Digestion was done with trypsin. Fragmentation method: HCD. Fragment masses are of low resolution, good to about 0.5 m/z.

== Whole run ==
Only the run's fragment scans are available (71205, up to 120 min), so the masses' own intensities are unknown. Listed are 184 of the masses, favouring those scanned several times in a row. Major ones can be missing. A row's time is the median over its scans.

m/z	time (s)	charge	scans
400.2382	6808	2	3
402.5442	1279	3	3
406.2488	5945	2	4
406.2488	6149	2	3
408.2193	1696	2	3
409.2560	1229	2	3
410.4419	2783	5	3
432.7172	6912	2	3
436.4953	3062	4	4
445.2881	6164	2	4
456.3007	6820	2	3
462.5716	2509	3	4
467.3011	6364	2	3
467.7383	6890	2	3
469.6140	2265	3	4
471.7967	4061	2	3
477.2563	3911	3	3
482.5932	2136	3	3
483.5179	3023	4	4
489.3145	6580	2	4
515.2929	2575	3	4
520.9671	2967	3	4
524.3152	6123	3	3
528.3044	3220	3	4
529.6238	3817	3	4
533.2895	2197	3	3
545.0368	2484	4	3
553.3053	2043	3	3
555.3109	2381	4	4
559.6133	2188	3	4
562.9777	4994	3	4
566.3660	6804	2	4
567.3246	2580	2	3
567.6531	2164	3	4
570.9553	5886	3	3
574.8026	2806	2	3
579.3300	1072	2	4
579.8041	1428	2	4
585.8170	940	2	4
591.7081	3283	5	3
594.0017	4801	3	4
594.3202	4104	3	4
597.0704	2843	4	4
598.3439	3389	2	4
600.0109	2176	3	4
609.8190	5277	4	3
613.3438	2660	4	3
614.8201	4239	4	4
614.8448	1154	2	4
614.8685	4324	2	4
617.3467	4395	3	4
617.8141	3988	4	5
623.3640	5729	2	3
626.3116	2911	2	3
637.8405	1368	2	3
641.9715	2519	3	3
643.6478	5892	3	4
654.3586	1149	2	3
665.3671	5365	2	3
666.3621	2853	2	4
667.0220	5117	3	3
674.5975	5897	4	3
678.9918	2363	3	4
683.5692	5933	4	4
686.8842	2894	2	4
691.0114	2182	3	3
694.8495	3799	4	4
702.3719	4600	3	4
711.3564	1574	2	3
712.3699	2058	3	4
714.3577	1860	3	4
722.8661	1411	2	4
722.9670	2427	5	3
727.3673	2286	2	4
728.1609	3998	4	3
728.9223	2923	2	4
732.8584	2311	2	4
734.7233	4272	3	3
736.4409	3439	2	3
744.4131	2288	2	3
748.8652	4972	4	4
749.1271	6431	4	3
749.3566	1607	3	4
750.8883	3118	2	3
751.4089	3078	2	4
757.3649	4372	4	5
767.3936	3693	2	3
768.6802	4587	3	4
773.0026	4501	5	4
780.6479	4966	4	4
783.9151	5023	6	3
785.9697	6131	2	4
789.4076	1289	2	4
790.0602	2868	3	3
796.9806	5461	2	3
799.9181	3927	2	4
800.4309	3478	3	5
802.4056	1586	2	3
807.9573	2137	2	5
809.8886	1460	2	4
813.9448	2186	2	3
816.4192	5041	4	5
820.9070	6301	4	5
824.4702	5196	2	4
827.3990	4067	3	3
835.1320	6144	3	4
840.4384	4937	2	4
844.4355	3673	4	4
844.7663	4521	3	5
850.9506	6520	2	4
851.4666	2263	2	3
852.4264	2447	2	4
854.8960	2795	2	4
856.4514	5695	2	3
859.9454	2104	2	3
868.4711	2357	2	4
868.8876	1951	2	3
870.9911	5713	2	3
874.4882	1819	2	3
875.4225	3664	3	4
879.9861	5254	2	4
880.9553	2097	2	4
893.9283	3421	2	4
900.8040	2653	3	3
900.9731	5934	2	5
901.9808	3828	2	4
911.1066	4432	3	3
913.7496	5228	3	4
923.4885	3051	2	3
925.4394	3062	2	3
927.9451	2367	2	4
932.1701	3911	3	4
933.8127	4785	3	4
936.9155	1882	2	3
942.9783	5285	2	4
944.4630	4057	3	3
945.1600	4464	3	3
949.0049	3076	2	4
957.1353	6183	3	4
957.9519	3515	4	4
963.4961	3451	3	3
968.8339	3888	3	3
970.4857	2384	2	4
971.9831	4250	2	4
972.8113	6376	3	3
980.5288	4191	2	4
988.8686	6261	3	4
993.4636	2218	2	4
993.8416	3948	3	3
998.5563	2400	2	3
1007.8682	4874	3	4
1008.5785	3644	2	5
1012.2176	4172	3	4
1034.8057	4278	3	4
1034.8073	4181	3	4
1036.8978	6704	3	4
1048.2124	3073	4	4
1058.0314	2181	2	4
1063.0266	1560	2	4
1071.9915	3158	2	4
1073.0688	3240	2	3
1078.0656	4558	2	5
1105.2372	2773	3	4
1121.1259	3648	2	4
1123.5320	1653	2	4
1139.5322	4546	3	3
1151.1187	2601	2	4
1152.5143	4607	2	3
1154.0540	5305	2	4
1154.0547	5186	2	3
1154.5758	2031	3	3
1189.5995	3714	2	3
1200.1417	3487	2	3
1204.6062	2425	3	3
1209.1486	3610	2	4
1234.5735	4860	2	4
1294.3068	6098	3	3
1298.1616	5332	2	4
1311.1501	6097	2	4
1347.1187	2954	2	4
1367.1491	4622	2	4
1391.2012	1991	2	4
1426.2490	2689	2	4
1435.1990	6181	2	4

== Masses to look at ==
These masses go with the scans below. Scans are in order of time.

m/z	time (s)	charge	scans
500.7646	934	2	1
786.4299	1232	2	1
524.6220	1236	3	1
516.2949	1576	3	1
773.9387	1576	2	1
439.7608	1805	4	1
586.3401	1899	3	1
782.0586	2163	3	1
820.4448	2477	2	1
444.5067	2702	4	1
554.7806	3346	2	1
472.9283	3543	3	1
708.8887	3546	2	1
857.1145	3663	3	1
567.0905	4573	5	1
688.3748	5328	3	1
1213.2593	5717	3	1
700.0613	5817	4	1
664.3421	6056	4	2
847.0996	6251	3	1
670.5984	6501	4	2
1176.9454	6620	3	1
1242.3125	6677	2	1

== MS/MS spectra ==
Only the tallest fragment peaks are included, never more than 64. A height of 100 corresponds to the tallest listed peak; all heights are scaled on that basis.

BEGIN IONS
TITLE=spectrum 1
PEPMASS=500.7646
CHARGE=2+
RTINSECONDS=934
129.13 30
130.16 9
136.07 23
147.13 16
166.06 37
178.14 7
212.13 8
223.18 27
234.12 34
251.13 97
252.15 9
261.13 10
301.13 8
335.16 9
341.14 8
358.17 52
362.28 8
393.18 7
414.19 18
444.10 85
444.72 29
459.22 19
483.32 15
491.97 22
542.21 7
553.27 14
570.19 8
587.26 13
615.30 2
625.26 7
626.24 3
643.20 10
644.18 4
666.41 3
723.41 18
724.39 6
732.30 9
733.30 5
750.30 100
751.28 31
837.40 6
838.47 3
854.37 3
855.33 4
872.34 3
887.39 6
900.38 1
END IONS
Potential peptides:
1) LHYQTPNK, 99%
Fragment assignments: 129.13 -> y1-H2O; 136.07 -> imm Y; 147.13 -> y1; 223.18 -> a2; 251.13 -> b2; 261.13 -> y2; 341.14 -> y3-NH3; 358.17 -> y3; 414.19 -> b3; 444.10 -> y7++; 459.22 -> y4; 491.97 -> precursor-H2O++; 542.21 -> b4; 570.19 -> y5-NH3; 587.26 -> y5; 615.30 -> a5; 625.26 -> b5-H2O; 643.20 -> b5; 644.18 -> b5 isotope; 723.41 -> b6-NH3; 724.39 -> b6-NH3 isotope; 732.30 -> y6-H2O; 750.30 -> y6; 751.28 -> y6 isotope; 837.40 -> b7-NH3; 838.47 -> b7-NH3 isotope; 854.37 -> b7; 887.39 -> y7

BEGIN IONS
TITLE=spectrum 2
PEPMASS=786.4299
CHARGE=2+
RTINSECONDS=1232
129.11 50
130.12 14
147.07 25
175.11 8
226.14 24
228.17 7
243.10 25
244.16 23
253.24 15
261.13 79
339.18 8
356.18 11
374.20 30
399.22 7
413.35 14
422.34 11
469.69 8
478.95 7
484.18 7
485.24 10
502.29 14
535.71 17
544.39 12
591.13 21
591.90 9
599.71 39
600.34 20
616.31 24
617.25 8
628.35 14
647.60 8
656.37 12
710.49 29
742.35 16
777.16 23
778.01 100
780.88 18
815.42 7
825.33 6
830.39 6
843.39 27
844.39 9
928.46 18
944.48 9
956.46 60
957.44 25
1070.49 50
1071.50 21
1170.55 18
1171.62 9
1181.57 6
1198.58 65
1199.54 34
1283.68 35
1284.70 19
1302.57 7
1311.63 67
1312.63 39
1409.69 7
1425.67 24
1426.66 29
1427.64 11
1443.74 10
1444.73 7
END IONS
Potential peptides:
1) LRETQNTLNQLNK, 99%
Fragment assignments: 129.11 -> y1-H2O; 147.07 -> y1; 243.10 -> y2-H2O; 253.24 -> b2-NH3; 261.13 -> y2; 356.18 -> y3-H2O; 374.20 -> y3; 399.22 -> b3; 422.34 -> b7++; 478.95 -> b8++; 484.18 -> y4-H2O; 485.24 -> y4-NH3; 502.29 -> y4; 535.71 -> b9++; 599.71 -> b10++; 600.34 -> a5; 616.31 -> y5; 617.25 -> y5 isotope; 628.35 -> b5; 656.37 -> b11++; 742.35 -> b6; 815.42 -> a7; 825.33 -> b7-H2O; 830.39 -> y7; 843.39 -> b7; 844.39 -> b7 isotope; 928.46 -> a8; 944.48 -> y8; 956.46 -> b8; 957.44 -> b8 isotope; 1070.49 -> b9; 1071.50 -> b9 isotope; 1170.55 -> a10; 1181.57 -> b10-NH3; 1198.58 -> b10; 1199.54 -> b10 isotope; 1283.68 -> a11; 1302.57 -> y11; 1311.63 -> b11; 1312.63 -> b11 isotope; 1425.67 -> b12

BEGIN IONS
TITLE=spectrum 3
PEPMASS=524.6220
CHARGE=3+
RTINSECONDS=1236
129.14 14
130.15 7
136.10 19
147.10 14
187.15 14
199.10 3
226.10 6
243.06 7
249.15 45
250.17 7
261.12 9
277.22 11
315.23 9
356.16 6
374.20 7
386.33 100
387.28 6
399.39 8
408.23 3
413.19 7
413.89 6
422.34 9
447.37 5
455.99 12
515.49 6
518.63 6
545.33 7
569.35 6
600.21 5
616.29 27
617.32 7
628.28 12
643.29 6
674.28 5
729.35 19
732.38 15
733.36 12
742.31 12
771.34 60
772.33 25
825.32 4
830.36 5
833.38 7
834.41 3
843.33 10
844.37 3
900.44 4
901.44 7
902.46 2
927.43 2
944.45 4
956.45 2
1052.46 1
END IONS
Same neutral mass as scan 2, at another charge and at about the same time. Shared peaks include scan 2's b7++, b8, y1, y2, y3, y5, y7 and y8.
Potential peptides:
1) LRETQNTLNQLNK, 99%
Fragment assignments: 129.14 -> y1-H2O; 147.10 -> y1; 243.06 -> y2-H2O; 261.12 -> y2; 374.20 -> y3; 413.19 -> b7-H2O++; 422.34 -> b7++; 616.29 -> y5; 617.32 -> y5 isotope; 628.28 -> b5; 729.35 -> y6; 742.31 -> b6; 830.36 -> y7; 843.33 -> b7; 844.37 -> b7 isotope; 944.45 -> y8; 956.45 -> b8; 1052.46 -> b9-H2O

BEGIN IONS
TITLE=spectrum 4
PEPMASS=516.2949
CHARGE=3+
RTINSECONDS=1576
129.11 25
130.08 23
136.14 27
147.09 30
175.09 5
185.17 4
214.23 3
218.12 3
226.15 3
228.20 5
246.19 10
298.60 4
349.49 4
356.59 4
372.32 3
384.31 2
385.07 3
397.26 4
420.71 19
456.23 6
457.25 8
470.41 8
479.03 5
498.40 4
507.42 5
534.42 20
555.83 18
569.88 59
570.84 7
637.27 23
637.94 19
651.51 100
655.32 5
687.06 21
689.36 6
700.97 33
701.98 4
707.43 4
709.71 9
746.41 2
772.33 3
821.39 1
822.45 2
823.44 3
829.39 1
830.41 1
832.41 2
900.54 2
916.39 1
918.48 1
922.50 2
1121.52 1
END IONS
Potential peptides:
1) GRILREDVQAYVK, 99%
Fragment assignments: 129.11 -> y1-H2O; 136.14 -> imm Y; 147.09 -> y1; 214.23 -> b2; 228.20 -> y2-H2O; 246.19 -> y2; 420.71 -> b7++; 470.41 -> b8++; 534.42 -> b9++; 569.88 -> b10++; 651.51 -> b11++; 700.97 -> b12++; 823.44 -> b7-NH3

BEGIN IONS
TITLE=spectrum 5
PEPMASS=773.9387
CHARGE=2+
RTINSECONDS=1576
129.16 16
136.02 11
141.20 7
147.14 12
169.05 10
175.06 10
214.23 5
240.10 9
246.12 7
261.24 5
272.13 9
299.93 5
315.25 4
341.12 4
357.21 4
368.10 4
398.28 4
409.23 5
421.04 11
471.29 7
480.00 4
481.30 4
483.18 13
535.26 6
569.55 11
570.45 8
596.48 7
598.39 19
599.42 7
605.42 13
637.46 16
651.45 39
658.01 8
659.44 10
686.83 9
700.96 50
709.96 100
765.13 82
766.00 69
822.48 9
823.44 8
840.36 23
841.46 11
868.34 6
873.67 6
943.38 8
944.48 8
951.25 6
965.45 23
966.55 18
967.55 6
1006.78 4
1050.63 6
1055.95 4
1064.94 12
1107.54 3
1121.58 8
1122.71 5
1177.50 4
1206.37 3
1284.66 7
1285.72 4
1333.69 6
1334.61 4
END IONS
The same neutral mass as scan 4, at another charge and at about the same time. The peaks in common include that scan's b2, b7++, b11++, b12++, y1 and y2.
Potential peptides:
1) GRILREDVQAYVK, 99%
Fragment assignments: 129.16 -> y1-H2O; 136.02 -> imm Y; 147.14 -> y1; 214.23 -> b2; 246.12 -> y2; 409.23 -> y3; 421.04 -> b7++; 596.48 -> b5; 651.45 -> b11++; 700.96 -> b12++; 765.13 -> precursor-H2O++; 822.48 -> y7; 840.36 -> b7; 841.46 -> b7 isotope; 1050.63 -> b9-NH3; 1107.54 -> y9; 1121.58 -> b10-NH3; 1122.71 -> b10-NH3 isotope; 1284.66 -> b11-NH3; 1285.72 -> b11-NH3 isotope; 1333.69 -> y11; 1334.61 -> y11 isotope

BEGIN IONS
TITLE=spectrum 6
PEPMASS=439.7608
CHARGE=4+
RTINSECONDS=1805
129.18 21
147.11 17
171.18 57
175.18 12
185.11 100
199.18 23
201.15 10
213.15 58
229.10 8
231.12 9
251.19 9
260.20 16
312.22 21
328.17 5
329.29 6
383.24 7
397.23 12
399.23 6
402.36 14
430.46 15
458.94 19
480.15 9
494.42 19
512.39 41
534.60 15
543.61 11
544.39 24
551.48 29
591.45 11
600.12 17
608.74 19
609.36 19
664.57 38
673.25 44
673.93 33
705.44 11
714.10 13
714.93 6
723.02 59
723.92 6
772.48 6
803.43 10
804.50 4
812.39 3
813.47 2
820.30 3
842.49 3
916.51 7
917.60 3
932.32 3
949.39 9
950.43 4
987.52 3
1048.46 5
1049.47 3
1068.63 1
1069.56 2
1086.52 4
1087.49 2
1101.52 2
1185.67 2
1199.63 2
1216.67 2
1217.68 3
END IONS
Potential peptides:
1) VLVVEDNALLRHHLK, 99%
Fragment assignments: 129.18 -> y1-H2O; 147.11 -> y1; 185.11 -> a2; 199.18 -> y3++; 213.15 -> b2; 260.20 -> y2; 312.22 -> b3; 328.17 -> b6++; 397.23 -> y3; 402.36 -> y6++; 458.94 -> y7++; 494.42 -> y8++; 512.39 -> a5; 551.48 -> y9++; 608.74 -> y10++; 664.57 -> y11-H2O++; 673.25 -> y11++; 714.10 -> y12-H2O++; 723.02 -> y12++; 772.48 -> y13++; 803.43 -> y6; 804.50 -> y6 isotope; 916.51 -> y7; 917.60 -> y7 isotope; 987.52 -> y8; 1101.52 -> y9; 1199.63 -> y10-NH3; 1216.67 -> y10

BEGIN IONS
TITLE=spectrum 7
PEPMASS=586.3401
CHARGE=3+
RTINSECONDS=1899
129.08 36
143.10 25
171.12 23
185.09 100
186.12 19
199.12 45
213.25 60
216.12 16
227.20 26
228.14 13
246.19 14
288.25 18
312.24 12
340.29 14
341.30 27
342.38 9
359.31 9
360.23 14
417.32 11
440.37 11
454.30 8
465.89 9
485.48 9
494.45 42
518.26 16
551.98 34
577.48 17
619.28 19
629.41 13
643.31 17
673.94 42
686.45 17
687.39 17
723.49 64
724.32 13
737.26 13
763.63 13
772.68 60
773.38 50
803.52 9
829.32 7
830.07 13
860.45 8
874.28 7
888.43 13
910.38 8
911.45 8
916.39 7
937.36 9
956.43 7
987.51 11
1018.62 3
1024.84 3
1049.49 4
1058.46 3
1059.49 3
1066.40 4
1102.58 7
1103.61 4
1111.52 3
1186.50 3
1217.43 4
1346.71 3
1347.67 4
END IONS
Against scan 6, the neutral mass is about 0.98 Da heavier. Shared peaks include scan 6's y3++, y6, y7, y8, y8++, y9++, y12++ and y13++.
Potential peptides:
1) VLVVEDN[Deamidated]ALLRHHLK, 99%
Fragment assignments: 129.08 -> y1-H2O; 185.09 -> a2; 199.12 -> y3++; 213.25 -> b2; 312.24 -> b3; 494.45 -> y8++; 551.98 -> y9++; 673.94 -> y11++; 723.49 -> y12++; 772.68 -> y13++; 803.52 -> y6; 829.32 -> y14++; 916.39 -> y7; 987.51 -> y8; 1049.49 -> b10-H2O; 1102.58 -> y9; 1103.61 -> y9 isotope; 1217.43 -> y10; 1346.71 -> y11

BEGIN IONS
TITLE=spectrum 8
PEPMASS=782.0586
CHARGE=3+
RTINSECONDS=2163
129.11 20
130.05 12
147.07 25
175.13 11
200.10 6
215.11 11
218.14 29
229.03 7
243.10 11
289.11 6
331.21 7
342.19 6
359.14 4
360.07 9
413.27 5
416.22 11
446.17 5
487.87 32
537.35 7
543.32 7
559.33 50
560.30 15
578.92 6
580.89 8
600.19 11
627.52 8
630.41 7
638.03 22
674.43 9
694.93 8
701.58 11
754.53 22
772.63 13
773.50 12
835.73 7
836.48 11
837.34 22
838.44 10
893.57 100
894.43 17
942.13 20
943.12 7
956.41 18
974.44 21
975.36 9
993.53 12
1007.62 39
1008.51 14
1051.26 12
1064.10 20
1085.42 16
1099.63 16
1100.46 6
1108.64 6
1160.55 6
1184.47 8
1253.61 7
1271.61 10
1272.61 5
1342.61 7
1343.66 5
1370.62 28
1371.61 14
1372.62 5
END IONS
Potential peptides:
1) IETGVRQGDEVSVHYDPMIAK, 99%
Fragment assignments: 129.11 -> y1-H2O; 147.07 -> y1; 200.10 -> y2-H2O; 215.11 -> a2; 218.14 -> y2; 243.10 -> b2; 331.21 -> y3; 487.87 -> y8++; 537.35 -> y9++; 543.32 -> b10++; 559.33 -> y5; 560.30 -> y5 isotope; 580.89 -> y10++; 630.41 -> y11++; 674.43 -> y6; 694.93 -> y12++; 701.58 -> y19+++; 754.53 -> b14++; 837.34 -> y7; 838.44 -> y7 isotope; 893.57 -> b16++; 942.13 -> b17++; 956.41 -> b9; 974.44 -> y8; 975.36 -> y8 isotope; 1007.62 -> b18++; 1064.10 -> b19++; 1085.42 -> b10; 1099.63 -> b20++; 1160.55 -> y10; 1184.47 -> b11; 1253.61 -> b12-H2O; 1271.61 -> b12; 1272.61 -> b12 isotope; 1370.62 -> b13; 1371.61 -> b13 isotope

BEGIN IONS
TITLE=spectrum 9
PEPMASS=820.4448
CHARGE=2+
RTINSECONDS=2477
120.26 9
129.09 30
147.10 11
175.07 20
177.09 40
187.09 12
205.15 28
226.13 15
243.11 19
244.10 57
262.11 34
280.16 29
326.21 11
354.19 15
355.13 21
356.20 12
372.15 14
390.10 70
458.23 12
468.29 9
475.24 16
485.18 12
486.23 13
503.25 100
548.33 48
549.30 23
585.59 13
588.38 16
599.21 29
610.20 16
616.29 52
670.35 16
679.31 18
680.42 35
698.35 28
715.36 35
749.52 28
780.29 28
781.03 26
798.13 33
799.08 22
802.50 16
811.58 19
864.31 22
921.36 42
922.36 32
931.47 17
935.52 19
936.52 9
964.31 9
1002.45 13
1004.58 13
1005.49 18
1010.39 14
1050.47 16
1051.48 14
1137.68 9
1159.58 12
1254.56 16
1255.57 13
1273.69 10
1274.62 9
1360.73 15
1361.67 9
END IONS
Potential peptides:
1) AAHSNEVLIFSVQPK, 99%
Fragment assignments: 120.26 -> imm F; 129.09 -> y1-H2O; 147.10 -> y1; 226.13 -> y2-H2O; 244.10 -> y2; 262.11 -> b3-H2O; 280.16 -> b3; 354.19 -> y3-H2O; 355.13 -> y3-NH3 or b7++; 372.15 -> y3; 610.20 -> b6; 749.52 -> y13++; 811.58 -> precursor-H2O++; 931.47 -> y8; 935.52 -> b9; 936.52 -> b9 isotope; 1159.58 -> y10; 1273.69 -> y11; 1274.62 -> y11 isotope; 1360.73 -> y12; 1361.67 -> y12 isotope

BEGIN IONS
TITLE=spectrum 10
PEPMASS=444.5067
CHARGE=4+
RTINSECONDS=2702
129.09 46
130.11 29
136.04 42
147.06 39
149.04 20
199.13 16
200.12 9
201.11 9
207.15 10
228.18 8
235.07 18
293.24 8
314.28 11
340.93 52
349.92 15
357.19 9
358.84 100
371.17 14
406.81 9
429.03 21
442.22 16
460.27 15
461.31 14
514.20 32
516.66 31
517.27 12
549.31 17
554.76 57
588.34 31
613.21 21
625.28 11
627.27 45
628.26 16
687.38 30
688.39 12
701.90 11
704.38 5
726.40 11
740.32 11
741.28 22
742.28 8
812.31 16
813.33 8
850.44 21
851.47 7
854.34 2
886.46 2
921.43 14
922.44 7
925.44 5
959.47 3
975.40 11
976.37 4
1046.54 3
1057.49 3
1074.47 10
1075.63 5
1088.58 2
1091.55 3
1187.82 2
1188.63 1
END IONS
Potential peptides:
1) ILREDVQAYVKEAIK, 99%
Fragment assignments: 129.09 -> y1-H2O; 136.04 -> imm Y; 147.06 -> y1; 199.13 -> a2; 314.28 -> b5++; 442.22 -> y4-H2O; 460.27 -> y4; 517.27 -> y13+++ or y9-NH3++; 554.76 -> y14+++; 588.34 -> y5; 627.27 -> b5; 628.26 -> b5 isotope; 687.38 -> y6; 688.39 -> y6 isotope; 726.40 -> b6; 850.44 -> y7; 851.47 -> y7 isotope; 854.34 -> b7; 921.43 -> y8; 922.44 -> y8 isotope; 925.44 -> b8; 1088.58 -> b9

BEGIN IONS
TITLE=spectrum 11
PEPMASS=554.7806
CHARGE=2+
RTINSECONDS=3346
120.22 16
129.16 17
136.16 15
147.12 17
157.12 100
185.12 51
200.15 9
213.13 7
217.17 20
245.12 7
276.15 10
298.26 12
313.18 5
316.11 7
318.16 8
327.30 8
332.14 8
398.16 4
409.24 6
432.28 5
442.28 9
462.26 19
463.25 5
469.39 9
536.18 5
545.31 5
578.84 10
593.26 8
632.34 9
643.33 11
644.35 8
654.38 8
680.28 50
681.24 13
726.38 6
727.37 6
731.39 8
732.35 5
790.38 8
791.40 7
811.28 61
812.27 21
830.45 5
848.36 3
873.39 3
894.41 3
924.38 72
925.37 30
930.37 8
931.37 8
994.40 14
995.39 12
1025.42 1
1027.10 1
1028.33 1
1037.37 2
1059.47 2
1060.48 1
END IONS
Potential peptides:
1) AIIMSMWEK, 99%
Fragment assignments: 129.16 -> y1-H2O; 147.12 -> y1; 157.12 -> a2; 185.12 -> b2; 276.15 -> y2; 298.26 -> b3; 462.26 -> y3; 463.25 -> y3 isotope; 593.26 -> y4; 680.28 -> y5; 681.24 -> y5 isotope; 811.28 -> y6; 812.27 -> y6 isotope; 924.38 -> y7; 925.37 -> y7 isotope

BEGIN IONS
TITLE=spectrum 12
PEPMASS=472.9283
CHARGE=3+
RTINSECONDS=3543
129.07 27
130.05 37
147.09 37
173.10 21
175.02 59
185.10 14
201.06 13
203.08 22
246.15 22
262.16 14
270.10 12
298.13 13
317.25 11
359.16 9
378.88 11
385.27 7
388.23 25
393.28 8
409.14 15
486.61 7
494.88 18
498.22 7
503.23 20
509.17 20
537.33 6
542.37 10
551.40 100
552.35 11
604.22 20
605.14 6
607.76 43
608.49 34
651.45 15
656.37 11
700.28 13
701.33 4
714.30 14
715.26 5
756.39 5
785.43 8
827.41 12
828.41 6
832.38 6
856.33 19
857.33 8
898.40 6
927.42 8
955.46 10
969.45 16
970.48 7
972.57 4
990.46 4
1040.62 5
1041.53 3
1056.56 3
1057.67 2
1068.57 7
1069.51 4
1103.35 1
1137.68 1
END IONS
Potential peptides:
1) DSIIRDLTDAAVK, 99%
Fragment assignments: 129.07 -> y1-H2O; 130.05 -> y1-NH3; 147.09 -> y1; 175.02 -> a2; 185.10 -> b2-H2O; 203.08 -> b2; 246.15 -> y2; 298.13 -> b3-H2O; 317.25 -> y3; 359.16 -> y7++; 388.23 -> y4; 494.88 -> y9++; 503.23 -> y5; 551.40 -> y10++; 604.22 -> y6; 605.14 -> y6 isotope; 607.76 -> y11++; 651.45 -> y12++; 700.28 -> b6; 701.33 -> b6 isotope; 832.38 -> y8

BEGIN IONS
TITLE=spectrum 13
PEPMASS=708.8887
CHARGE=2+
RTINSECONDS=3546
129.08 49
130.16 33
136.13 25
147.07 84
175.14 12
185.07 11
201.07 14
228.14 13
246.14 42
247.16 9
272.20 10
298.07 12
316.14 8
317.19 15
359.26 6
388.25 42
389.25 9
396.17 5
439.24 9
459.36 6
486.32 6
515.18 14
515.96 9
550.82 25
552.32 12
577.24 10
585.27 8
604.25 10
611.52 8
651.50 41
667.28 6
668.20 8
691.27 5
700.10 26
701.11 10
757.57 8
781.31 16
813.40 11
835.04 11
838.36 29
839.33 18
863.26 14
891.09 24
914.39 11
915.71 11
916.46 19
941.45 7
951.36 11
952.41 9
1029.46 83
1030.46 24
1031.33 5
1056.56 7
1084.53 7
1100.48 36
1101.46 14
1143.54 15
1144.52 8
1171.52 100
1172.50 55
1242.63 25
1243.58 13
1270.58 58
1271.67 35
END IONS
The same neutral mass as scan 12, in a different charge state and at about the same time. Recurring here: that scan's y1, y2, y3, y4, y6, y7++ and y12++.
Potential peptides:
1) DSIIRDLTDAAVK, 99%
Fragment assignments: 129.08 -> y1-H2O; 147.07 -> y1; 175.14 -> a2; 185.07 -> b2-H2O; 228.14 -> y2-H2O; 246.14 -> y2; 298.07 -> b3-H2O; 316.14 -> b3; 317.19 -> y3; 359.26 -> y7++; 388.25 -> y4; 389.25 -> y4 isotope; 515.18 -> b9++; 550.82 -> b10++; 585.27 -> b5; 604.25 -> y6; 651.50 -> y12++; 700.10 -> precursor-H2O++; 813.40 -> b7; 914.39 -> b8; 1029.46 -> b9; 1030.46 -> b9 isotope; 1084.53 -> y10-NH3; 1100.48 -> b10; 1101.46 -> b10 isotope; 1143.54 -> a11; 1171.52 -> b11; 1172.50 -> b11 isotope; 1242.63 -> a12; 1270.58 -> b12; 1271.67 -> b12 isotope

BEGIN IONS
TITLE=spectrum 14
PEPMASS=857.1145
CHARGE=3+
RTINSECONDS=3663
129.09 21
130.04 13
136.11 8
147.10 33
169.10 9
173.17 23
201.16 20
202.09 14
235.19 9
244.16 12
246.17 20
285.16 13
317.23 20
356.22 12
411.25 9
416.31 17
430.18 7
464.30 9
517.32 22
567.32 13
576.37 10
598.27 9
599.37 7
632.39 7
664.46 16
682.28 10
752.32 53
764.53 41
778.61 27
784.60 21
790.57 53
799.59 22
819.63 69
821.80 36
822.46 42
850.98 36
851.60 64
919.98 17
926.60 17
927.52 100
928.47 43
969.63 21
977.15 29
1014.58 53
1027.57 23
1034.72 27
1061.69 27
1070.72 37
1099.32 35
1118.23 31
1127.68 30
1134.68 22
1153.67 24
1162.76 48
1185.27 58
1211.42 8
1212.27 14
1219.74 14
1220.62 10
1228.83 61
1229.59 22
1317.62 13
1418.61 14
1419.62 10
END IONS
Potential peptides:
1) ISN[Deamidated]GEGVERVFQTHSPVVDSIAVK, 90%
Fragment assignments: 129.09 -> y1-H2O; 147.10 -> y1; 173.17 -> a2; 201.16 -> b2; 246.17 -> y2; 317.23 -> y3; 356.22 -> b4-NH3; 430.18 -> y4; 464.30 -> y9++; 517.32 -> y5; 576.37 -> y11++; 632.39 -> y6; 752.32 -> y21+++; 764.53 -> y14++; 778.61 -> b14++; 790.57 -> y22+++; 819.63 -> y23+++; 821.80 -> b15++; 919.98 -> b17++; 927.52 -> y9; 928.47 -> y9 isotope; 969.63 -> b18++; 1014.58 -> y10; 1034.72 -> y19++; 1061.69 -> b20-H2O++; 1070.72 -> b20++; 1099.32 -> y20++; 1118.23 -> b21-H2O++; 1127.68 -> y21++; 1134.68 -> y11-NH3; 1153.67 -> b22-H2O++; 1162.76 -> b22++; 1185.27 -> y22++; 1212.27 -> b23++; 1219.74 -> y23-H2O++; 1228.83 -> y23++; 1317.62 -> b12; 1418.61 -> b13; 1419.62 -> b13 isotope

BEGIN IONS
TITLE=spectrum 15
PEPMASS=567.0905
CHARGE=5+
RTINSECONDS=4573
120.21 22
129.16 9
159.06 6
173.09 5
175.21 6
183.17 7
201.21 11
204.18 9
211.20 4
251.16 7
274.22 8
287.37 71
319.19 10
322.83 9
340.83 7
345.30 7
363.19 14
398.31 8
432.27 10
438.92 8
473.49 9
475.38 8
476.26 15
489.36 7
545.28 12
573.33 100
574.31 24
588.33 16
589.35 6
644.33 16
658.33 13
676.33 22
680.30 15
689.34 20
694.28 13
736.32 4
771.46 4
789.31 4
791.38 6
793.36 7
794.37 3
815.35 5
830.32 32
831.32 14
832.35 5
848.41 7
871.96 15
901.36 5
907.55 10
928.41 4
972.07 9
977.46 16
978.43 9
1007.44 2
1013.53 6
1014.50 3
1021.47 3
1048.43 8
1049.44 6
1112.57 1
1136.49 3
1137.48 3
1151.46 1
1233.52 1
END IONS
Potential peptides:
1) RHEAWITLEKAYEDAETVTGVIN[Deamidated]GK, 98%
Fragment assignments: 129.16 -> a1; 159.06 -> imm W; 204.18 -> y2; 319.19 -> y3; 340.83 -> b5++; 345.30 -> y7++; 432.27 -> y4; 476.26 -> b4-H2O; 545.28 -> y11++; 588.33 -> y6; 589.35 -> y6 isotope; 658.33 -> y13-H2O++; 680.30 -> b5; 689.34 -> y7; 771.46 -> y8-NH3; 793.36 -> b6; 794.37 -> b6 isotope; 848.41 -> y16++; 871.96 -> b14++; 907.55 -> b15++; 972.07 -> b16++; 1007.44 -> b8; 1013.53 -> b17-H2O++; 1136.49 -> b9; 1137.48 -> b9 isotope

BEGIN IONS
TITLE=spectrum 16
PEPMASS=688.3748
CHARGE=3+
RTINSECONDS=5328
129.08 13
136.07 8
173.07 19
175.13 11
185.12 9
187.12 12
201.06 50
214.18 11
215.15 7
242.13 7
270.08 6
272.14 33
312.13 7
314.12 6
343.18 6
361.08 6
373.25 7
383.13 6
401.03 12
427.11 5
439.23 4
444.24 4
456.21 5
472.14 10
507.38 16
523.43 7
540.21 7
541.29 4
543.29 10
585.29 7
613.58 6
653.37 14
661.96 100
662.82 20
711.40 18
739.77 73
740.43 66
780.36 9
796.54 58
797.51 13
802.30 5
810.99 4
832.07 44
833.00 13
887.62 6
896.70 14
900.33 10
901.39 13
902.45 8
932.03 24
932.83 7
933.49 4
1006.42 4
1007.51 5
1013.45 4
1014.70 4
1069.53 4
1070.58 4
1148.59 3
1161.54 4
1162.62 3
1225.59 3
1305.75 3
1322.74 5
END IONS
Potential peptides:
1) AEAEALGVPPDLIEDVLRR, 99%
Fragment assignments: 173.07 -> a2; 175.13 -> y1; 201.06 -> b2; 272.14 -> b3; 314.12 -> y2-NH3; 383.13 -> b4-H2O; 401.03 -> b4; 444.24 -> y3; 472.14 -> b5; 507.38 -> y8++; 543.29 -> y4; 585.29 -> b6; 613.58 -> y10++; 653.37 -> y11-NH3++ or y11-H2O++; 661.96 -> y11++; 711.40 -> y12++; 739.77 -> y13++; 796.54 -> y14++; 832.07 -> y15++; 887.62 -> y16-H2O++; 896.70 -> y16++; 900.33 -> y7; 932.03 -> y17++; 1013.45 -> y8; 1225.59 -> y10; 1305.75 -> y11-NH3; 1322.74 -> y11

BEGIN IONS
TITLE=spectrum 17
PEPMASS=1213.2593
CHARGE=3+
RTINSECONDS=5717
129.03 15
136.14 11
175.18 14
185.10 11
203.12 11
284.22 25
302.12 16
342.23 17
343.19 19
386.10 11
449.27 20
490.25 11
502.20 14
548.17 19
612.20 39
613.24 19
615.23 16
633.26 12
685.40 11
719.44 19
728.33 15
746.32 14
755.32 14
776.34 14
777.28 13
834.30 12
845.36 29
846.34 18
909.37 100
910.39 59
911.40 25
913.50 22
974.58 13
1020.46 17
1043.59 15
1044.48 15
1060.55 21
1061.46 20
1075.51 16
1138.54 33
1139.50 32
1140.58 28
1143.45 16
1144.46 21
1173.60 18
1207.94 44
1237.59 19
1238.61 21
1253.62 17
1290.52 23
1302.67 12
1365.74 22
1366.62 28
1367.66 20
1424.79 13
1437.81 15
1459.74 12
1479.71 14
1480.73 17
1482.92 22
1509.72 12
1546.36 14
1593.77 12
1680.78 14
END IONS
Potential peptides:
1) TTVFVKDLNDFATVNATYEAFFTEHNATFPAR, 99%
Fragment assignments: 136.14 -> imm Y; 175.18 -> y1; 185.10 -> b2-H2O; 203.12 -> b2; 284.22 -> b3-H2O; 302.12 -> b3; 343.19 -> y3; 449.27 -> b4; 490.25 -> y4; 548.17 -> b5; 719.44 -> y12++; 776.34 -> y7; 913.50 -> y8; 1143.45 -> y10; 1144.46 -> y20++; 1290.52 -> y11; 1437.81 -> y12; 1479.71 -> b26-H2O++

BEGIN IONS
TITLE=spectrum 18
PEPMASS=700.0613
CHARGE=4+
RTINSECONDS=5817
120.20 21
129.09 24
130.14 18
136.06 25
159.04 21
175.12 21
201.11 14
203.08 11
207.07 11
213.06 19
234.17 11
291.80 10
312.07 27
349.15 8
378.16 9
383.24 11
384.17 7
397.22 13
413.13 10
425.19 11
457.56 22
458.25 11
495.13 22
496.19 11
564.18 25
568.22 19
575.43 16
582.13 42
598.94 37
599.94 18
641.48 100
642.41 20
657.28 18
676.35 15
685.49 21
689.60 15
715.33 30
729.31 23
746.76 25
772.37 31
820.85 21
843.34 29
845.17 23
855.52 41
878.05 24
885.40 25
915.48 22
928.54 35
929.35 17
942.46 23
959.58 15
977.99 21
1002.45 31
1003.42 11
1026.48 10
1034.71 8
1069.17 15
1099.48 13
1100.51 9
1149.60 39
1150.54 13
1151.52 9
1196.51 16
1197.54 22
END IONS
Potential peptides:
1) HGDGQSFNAEDFDDIFSSIFGQHAR, 99%
Fragment assignments: 120.20 -> imm F; 175.12 -> y1; 291.80 -> b6++; 349.15 -> b4-H2O; 383.24 -> y3; 495.13 -> b5; 564.18 -> b6-H2O; 568.22 -> y5; 575.43 -> y10++; 582.13 -> b6; 689.60 -> y12++; 715.33 -> y6; 729.31 -> b7; 746.76 -> y13++; 820.85 -> y14++; 843.34 -> b8; 878.05 -> y15++; 915.48 -> y8; 977.99 -> y17++; 1002.45 -> y9; 1003.42 -> y9 isotope; 1034.71 -> y18++; 1149.60 -> y10; 1150.54 -> y10 isotope

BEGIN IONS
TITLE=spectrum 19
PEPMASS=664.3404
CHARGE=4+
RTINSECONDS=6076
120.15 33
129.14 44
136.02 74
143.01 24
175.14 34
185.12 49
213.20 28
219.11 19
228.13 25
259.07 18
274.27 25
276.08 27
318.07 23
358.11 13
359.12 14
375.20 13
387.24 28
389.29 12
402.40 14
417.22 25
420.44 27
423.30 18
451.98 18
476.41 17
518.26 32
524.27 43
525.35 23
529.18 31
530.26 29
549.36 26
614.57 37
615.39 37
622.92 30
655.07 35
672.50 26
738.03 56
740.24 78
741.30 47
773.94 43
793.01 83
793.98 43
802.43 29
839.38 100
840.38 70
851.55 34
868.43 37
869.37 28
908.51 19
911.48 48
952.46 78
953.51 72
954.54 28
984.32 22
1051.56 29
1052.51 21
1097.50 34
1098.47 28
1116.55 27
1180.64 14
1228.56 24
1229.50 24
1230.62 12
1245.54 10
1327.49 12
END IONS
Potential peptides:
1) KFFPGYVLVQ[Deamidated]MVM[Oxidation]NDASWHLVR, 55%
2) KFFPGYVLVQMVM[Oxidation]NDASWHLVR as its M+1 isotope, 25%
3) KFFPGYVLVQMVM[Oxidation]N[Deamidated]DASWHLVR, 10%
Fragment assignments (top candidate): 120.15 -> imm F; 136.02 -> imm Y; 175.14 -> y1; 259.07 -> b2-NH3; 274.27 -> y2; 276.08 -> b2; 387.24 -> y3; 420.44 -> b7++; 423.30 -> b3; 524.27 -> y4; 549.36 -> y9++ or a5; 622.92 -> y10++; 672.50 -> y11++; 738.03 -> y12++; 740.24 -> b6; 741.30 -> b6 isotope; 802.43 -> y13++; 839.38 -> b7; 840.38 -> b7 isotope; 868.43 -> y7; 908.51 -> y15++; 952.46 -> b8; 1051.56 -> b9; 1052.51 -> b9 isotope; 1097.50 -> y9; 1098.47 -> y9 isotope; 1116.55 -> y19++; 1180.64 -> b10

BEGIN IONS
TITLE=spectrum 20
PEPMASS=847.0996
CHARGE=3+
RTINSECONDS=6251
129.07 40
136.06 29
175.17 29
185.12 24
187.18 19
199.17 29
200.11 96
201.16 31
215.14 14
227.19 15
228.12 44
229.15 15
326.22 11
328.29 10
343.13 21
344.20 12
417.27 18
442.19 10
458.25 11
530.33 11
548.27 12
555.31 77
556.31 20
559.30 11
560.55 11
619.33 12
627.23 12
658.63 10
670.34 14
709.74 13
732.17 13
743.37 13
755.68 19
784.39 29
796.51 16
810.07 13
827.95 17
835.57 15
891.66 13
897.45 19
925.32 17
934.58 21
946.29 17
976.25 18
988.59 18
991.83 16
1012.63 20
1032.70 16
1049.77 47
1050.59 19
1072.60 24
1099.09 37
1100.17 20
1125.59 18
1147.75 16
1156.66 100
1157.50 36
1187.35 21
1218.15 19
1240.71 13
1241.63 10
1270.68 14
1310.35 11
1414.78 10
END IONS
Potential peptides:
1) NIDVDDMNRLLDIDINDPLAVR, 99%
Fragment assignments: 175.17 -> y1; 200.11 -> a2; 228.12 -> b2; 343.13 -> b3; 442.19 -> b4; 458.25 -> y4; 555.31 -> y5; 556.31 -> y5 isotope; 670.34 -> y6; 784.39 -> y7; 897.45 -> y8; 934.58 -> y16++; 1012.63 -> y9; 1032.70 -> b18-H2O++; 1049.77 -> y18++; 1099.09 -> y19++; 1125.59 -> y10; 1147.75 -> y20-H2O++; 1156.66 -> y20++; 1240.71 -> y11; 1241.63 -> y11 isotope; 1414.78 -> b12

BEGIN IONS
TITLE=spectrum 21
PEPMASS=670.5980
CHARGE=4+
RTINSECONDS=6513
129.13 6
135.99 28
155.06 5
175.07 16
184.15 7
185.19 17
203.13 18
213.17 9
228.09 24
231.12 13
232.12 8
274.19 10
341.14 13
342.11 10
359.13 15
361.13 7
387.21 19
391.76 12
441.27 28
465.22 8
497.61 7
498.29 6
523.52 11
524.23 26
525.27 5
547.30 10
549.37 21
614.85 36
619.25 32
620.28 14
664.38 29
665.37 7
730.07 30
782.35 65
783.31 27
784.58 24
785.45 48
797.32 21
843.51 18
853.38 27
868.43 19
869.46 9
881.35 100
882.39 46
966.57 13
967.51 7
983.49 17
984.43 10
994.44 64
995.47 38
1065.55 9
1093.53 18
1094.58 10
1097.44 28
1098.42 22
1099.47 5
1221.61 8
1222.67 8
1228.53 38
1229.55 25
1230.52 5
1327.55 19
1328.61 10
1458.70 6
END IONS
Potential peptides:
1) K[Acetyl]FFPGYVLVQMVMNDASWHLVR, 20%
2) [Acetyl]-KFFPGYVLVQMVMNDASWHLVR, 10%
Positional isomers that this scan does not fully resolve.
Fragment assignments (top candidate): 135.99 -> imm Y; 175.07 -> y1; 274.19 -> y2; 387.21 -> y3; 391.76 -> b6++; 441.27 -> b7++; 465.22 -> b3; 497.61 -> b8++; 524.23 -> y4; 525.27 -> y4 isotope; 547.30 -> b9++; 549.37 -> y9++; 614.85 -> y10++; 619.25 -> b5; 620.28 -> b5 isotope; 664.38 -> y11++; 730.07 -> y12++; 782.35 -> b6; 783.31 -> b6 isotope; 797.32 -> y6; 843.51 -> y14++; 853.38 -> a7; 868.43 -> y7; 869.46 -> y7 isotope; 881.35 -> b7; 882.39 -> b7 isotope; 983.49 -> y8; 984.43 -> y8 isotope; 994.44 -> b8; 995.47 -> b8 isotope; 1065.55 -> a9; 1093.53 -> b9; 1094.58 -> b9 isotope; 1097.44 -> y9; 1098.42 -> y9 isotope; 1221.61 -> b10; 1222.67 -> b10 isotope; 1228.53 -> y10; 1229.55 -> y10 isotope; 1327.55 -> y11; 1328.61 -> y11 isotope; 1458.70 -> y12

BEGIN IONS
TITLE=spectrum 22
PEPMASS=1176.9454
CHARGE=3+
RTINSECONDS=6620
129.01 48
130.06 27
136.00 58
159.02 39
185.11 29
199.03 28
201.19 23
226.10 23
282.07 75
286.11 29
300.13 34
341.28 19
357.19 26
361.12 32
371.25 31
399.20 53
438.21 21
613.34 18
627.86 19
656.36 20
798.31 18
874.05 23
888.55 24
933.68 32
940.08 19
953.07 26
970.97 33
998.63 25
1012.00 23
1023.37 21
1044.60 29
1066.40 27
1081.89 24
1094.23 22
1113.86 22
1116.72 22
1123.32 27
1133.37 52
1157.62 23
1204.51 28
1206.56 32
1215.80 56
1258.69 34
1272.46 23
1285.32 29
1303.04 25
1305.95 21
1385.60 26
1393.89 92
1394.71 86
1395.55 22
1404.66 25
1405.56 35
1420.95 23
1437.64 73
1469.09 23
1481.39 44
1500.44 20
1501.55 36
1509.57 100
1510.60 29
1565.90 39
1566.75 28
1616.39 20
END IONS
Potential peptides:
1) LSVVIGSSPQMWLNLQNAWSLAEAEKTVDVSR, 90%
Fragment assignments: 159.02 -> imm W; 201.19 -> b2; 282.07 -> b3-H2O; 300.13 -> b3; 361.12 -> y3; 399.20 -> b4; 656.36 -> b7; 888.55 -> y16++; 933.68 -> y8; 1066.40 -> y19++; 1133.37 -> y10; 1204.51 -> y11; 1215.80 -> y21++; 1393.89 -> y24++; 1404.66 -> y13; 1437.64 -> y25++; 1509.57 -> y27++; 1565.90 -> y28++

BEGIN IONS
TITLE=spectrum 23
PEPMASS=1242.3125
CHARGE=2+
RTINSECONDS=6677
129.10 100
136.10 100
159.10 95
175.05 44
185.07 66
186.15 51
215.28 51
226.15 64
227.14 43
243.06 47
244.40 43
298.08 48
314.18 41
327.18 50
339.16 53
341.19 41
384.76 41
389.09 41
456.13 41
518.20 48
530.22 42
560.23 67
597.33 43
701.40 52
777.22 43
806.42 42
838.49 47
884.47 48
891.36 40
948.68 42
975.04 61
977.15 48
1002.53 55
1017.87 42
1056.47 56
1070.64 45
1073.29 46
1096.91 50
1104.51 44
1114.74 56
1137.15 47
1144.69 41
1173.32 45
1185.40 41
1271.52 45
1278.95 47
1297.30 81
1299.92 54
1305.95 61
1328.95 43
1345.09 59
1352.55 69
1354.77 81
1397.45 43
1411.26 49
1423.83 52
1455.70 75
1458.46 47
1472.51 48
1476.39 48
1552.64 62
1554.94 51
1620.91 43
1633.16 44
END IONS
Potential peptides: unidentified

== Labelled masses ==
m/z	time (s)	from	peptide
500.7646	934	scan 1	LHYQTPNK
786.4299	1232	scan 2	LRETQNTLNQLNK
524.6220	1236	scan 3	LRETQNTLNQLNK
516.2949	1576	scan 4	GRILREDVQAYVK
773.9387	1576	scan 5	GRILREDVQAYVK
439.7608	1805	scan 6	VLVVEDNALLRHHLK
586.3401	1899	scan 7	VLVVEDN[Deamidated]ALLRHHLK
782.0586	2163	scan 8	IETGVRQGDEVSVHYDPMIAK
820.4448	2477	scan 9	AAHSNEVLIFSVQPK
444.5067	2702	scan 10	ILREDVQAYVKEAIK
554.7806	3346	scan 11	AIIMSMWEK
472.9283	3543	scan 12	DSIIRDLTDAAVK
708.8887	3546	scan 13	DSIIRDLTDAAVK
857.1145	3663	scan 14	ISN[Deamidated]GEGVERVFQTHSPVVDSIAVK
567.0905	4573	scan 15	RHEAWITLEKAYEDAETVTGVIN[Deamidated]GK
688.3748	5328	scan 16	AEAEALGVPPDLIEDVLRR
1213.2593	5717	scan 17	TTVFVKDLNDFATVNATYEAFFTEHNATFPAR
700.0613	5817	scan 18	HGDGQSFNAEDFDDIFSSIFGQHAR
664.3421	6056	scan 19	KFFPGYVLVQ[Deamidated]MVM[Oxidation]NDASWHLVR (modification uncertain)
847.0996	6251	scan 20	NIDVDDMNRLLDIDINDPLAVR
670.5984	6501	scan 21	K[Acetyl]FFPGYVLVQMVMNDASWHLVR (only a guess)
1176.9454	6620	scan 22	LSVVIGSSPQMWLNLQNAWSLAEAEKTVDVSR
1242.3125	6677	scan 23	not assigned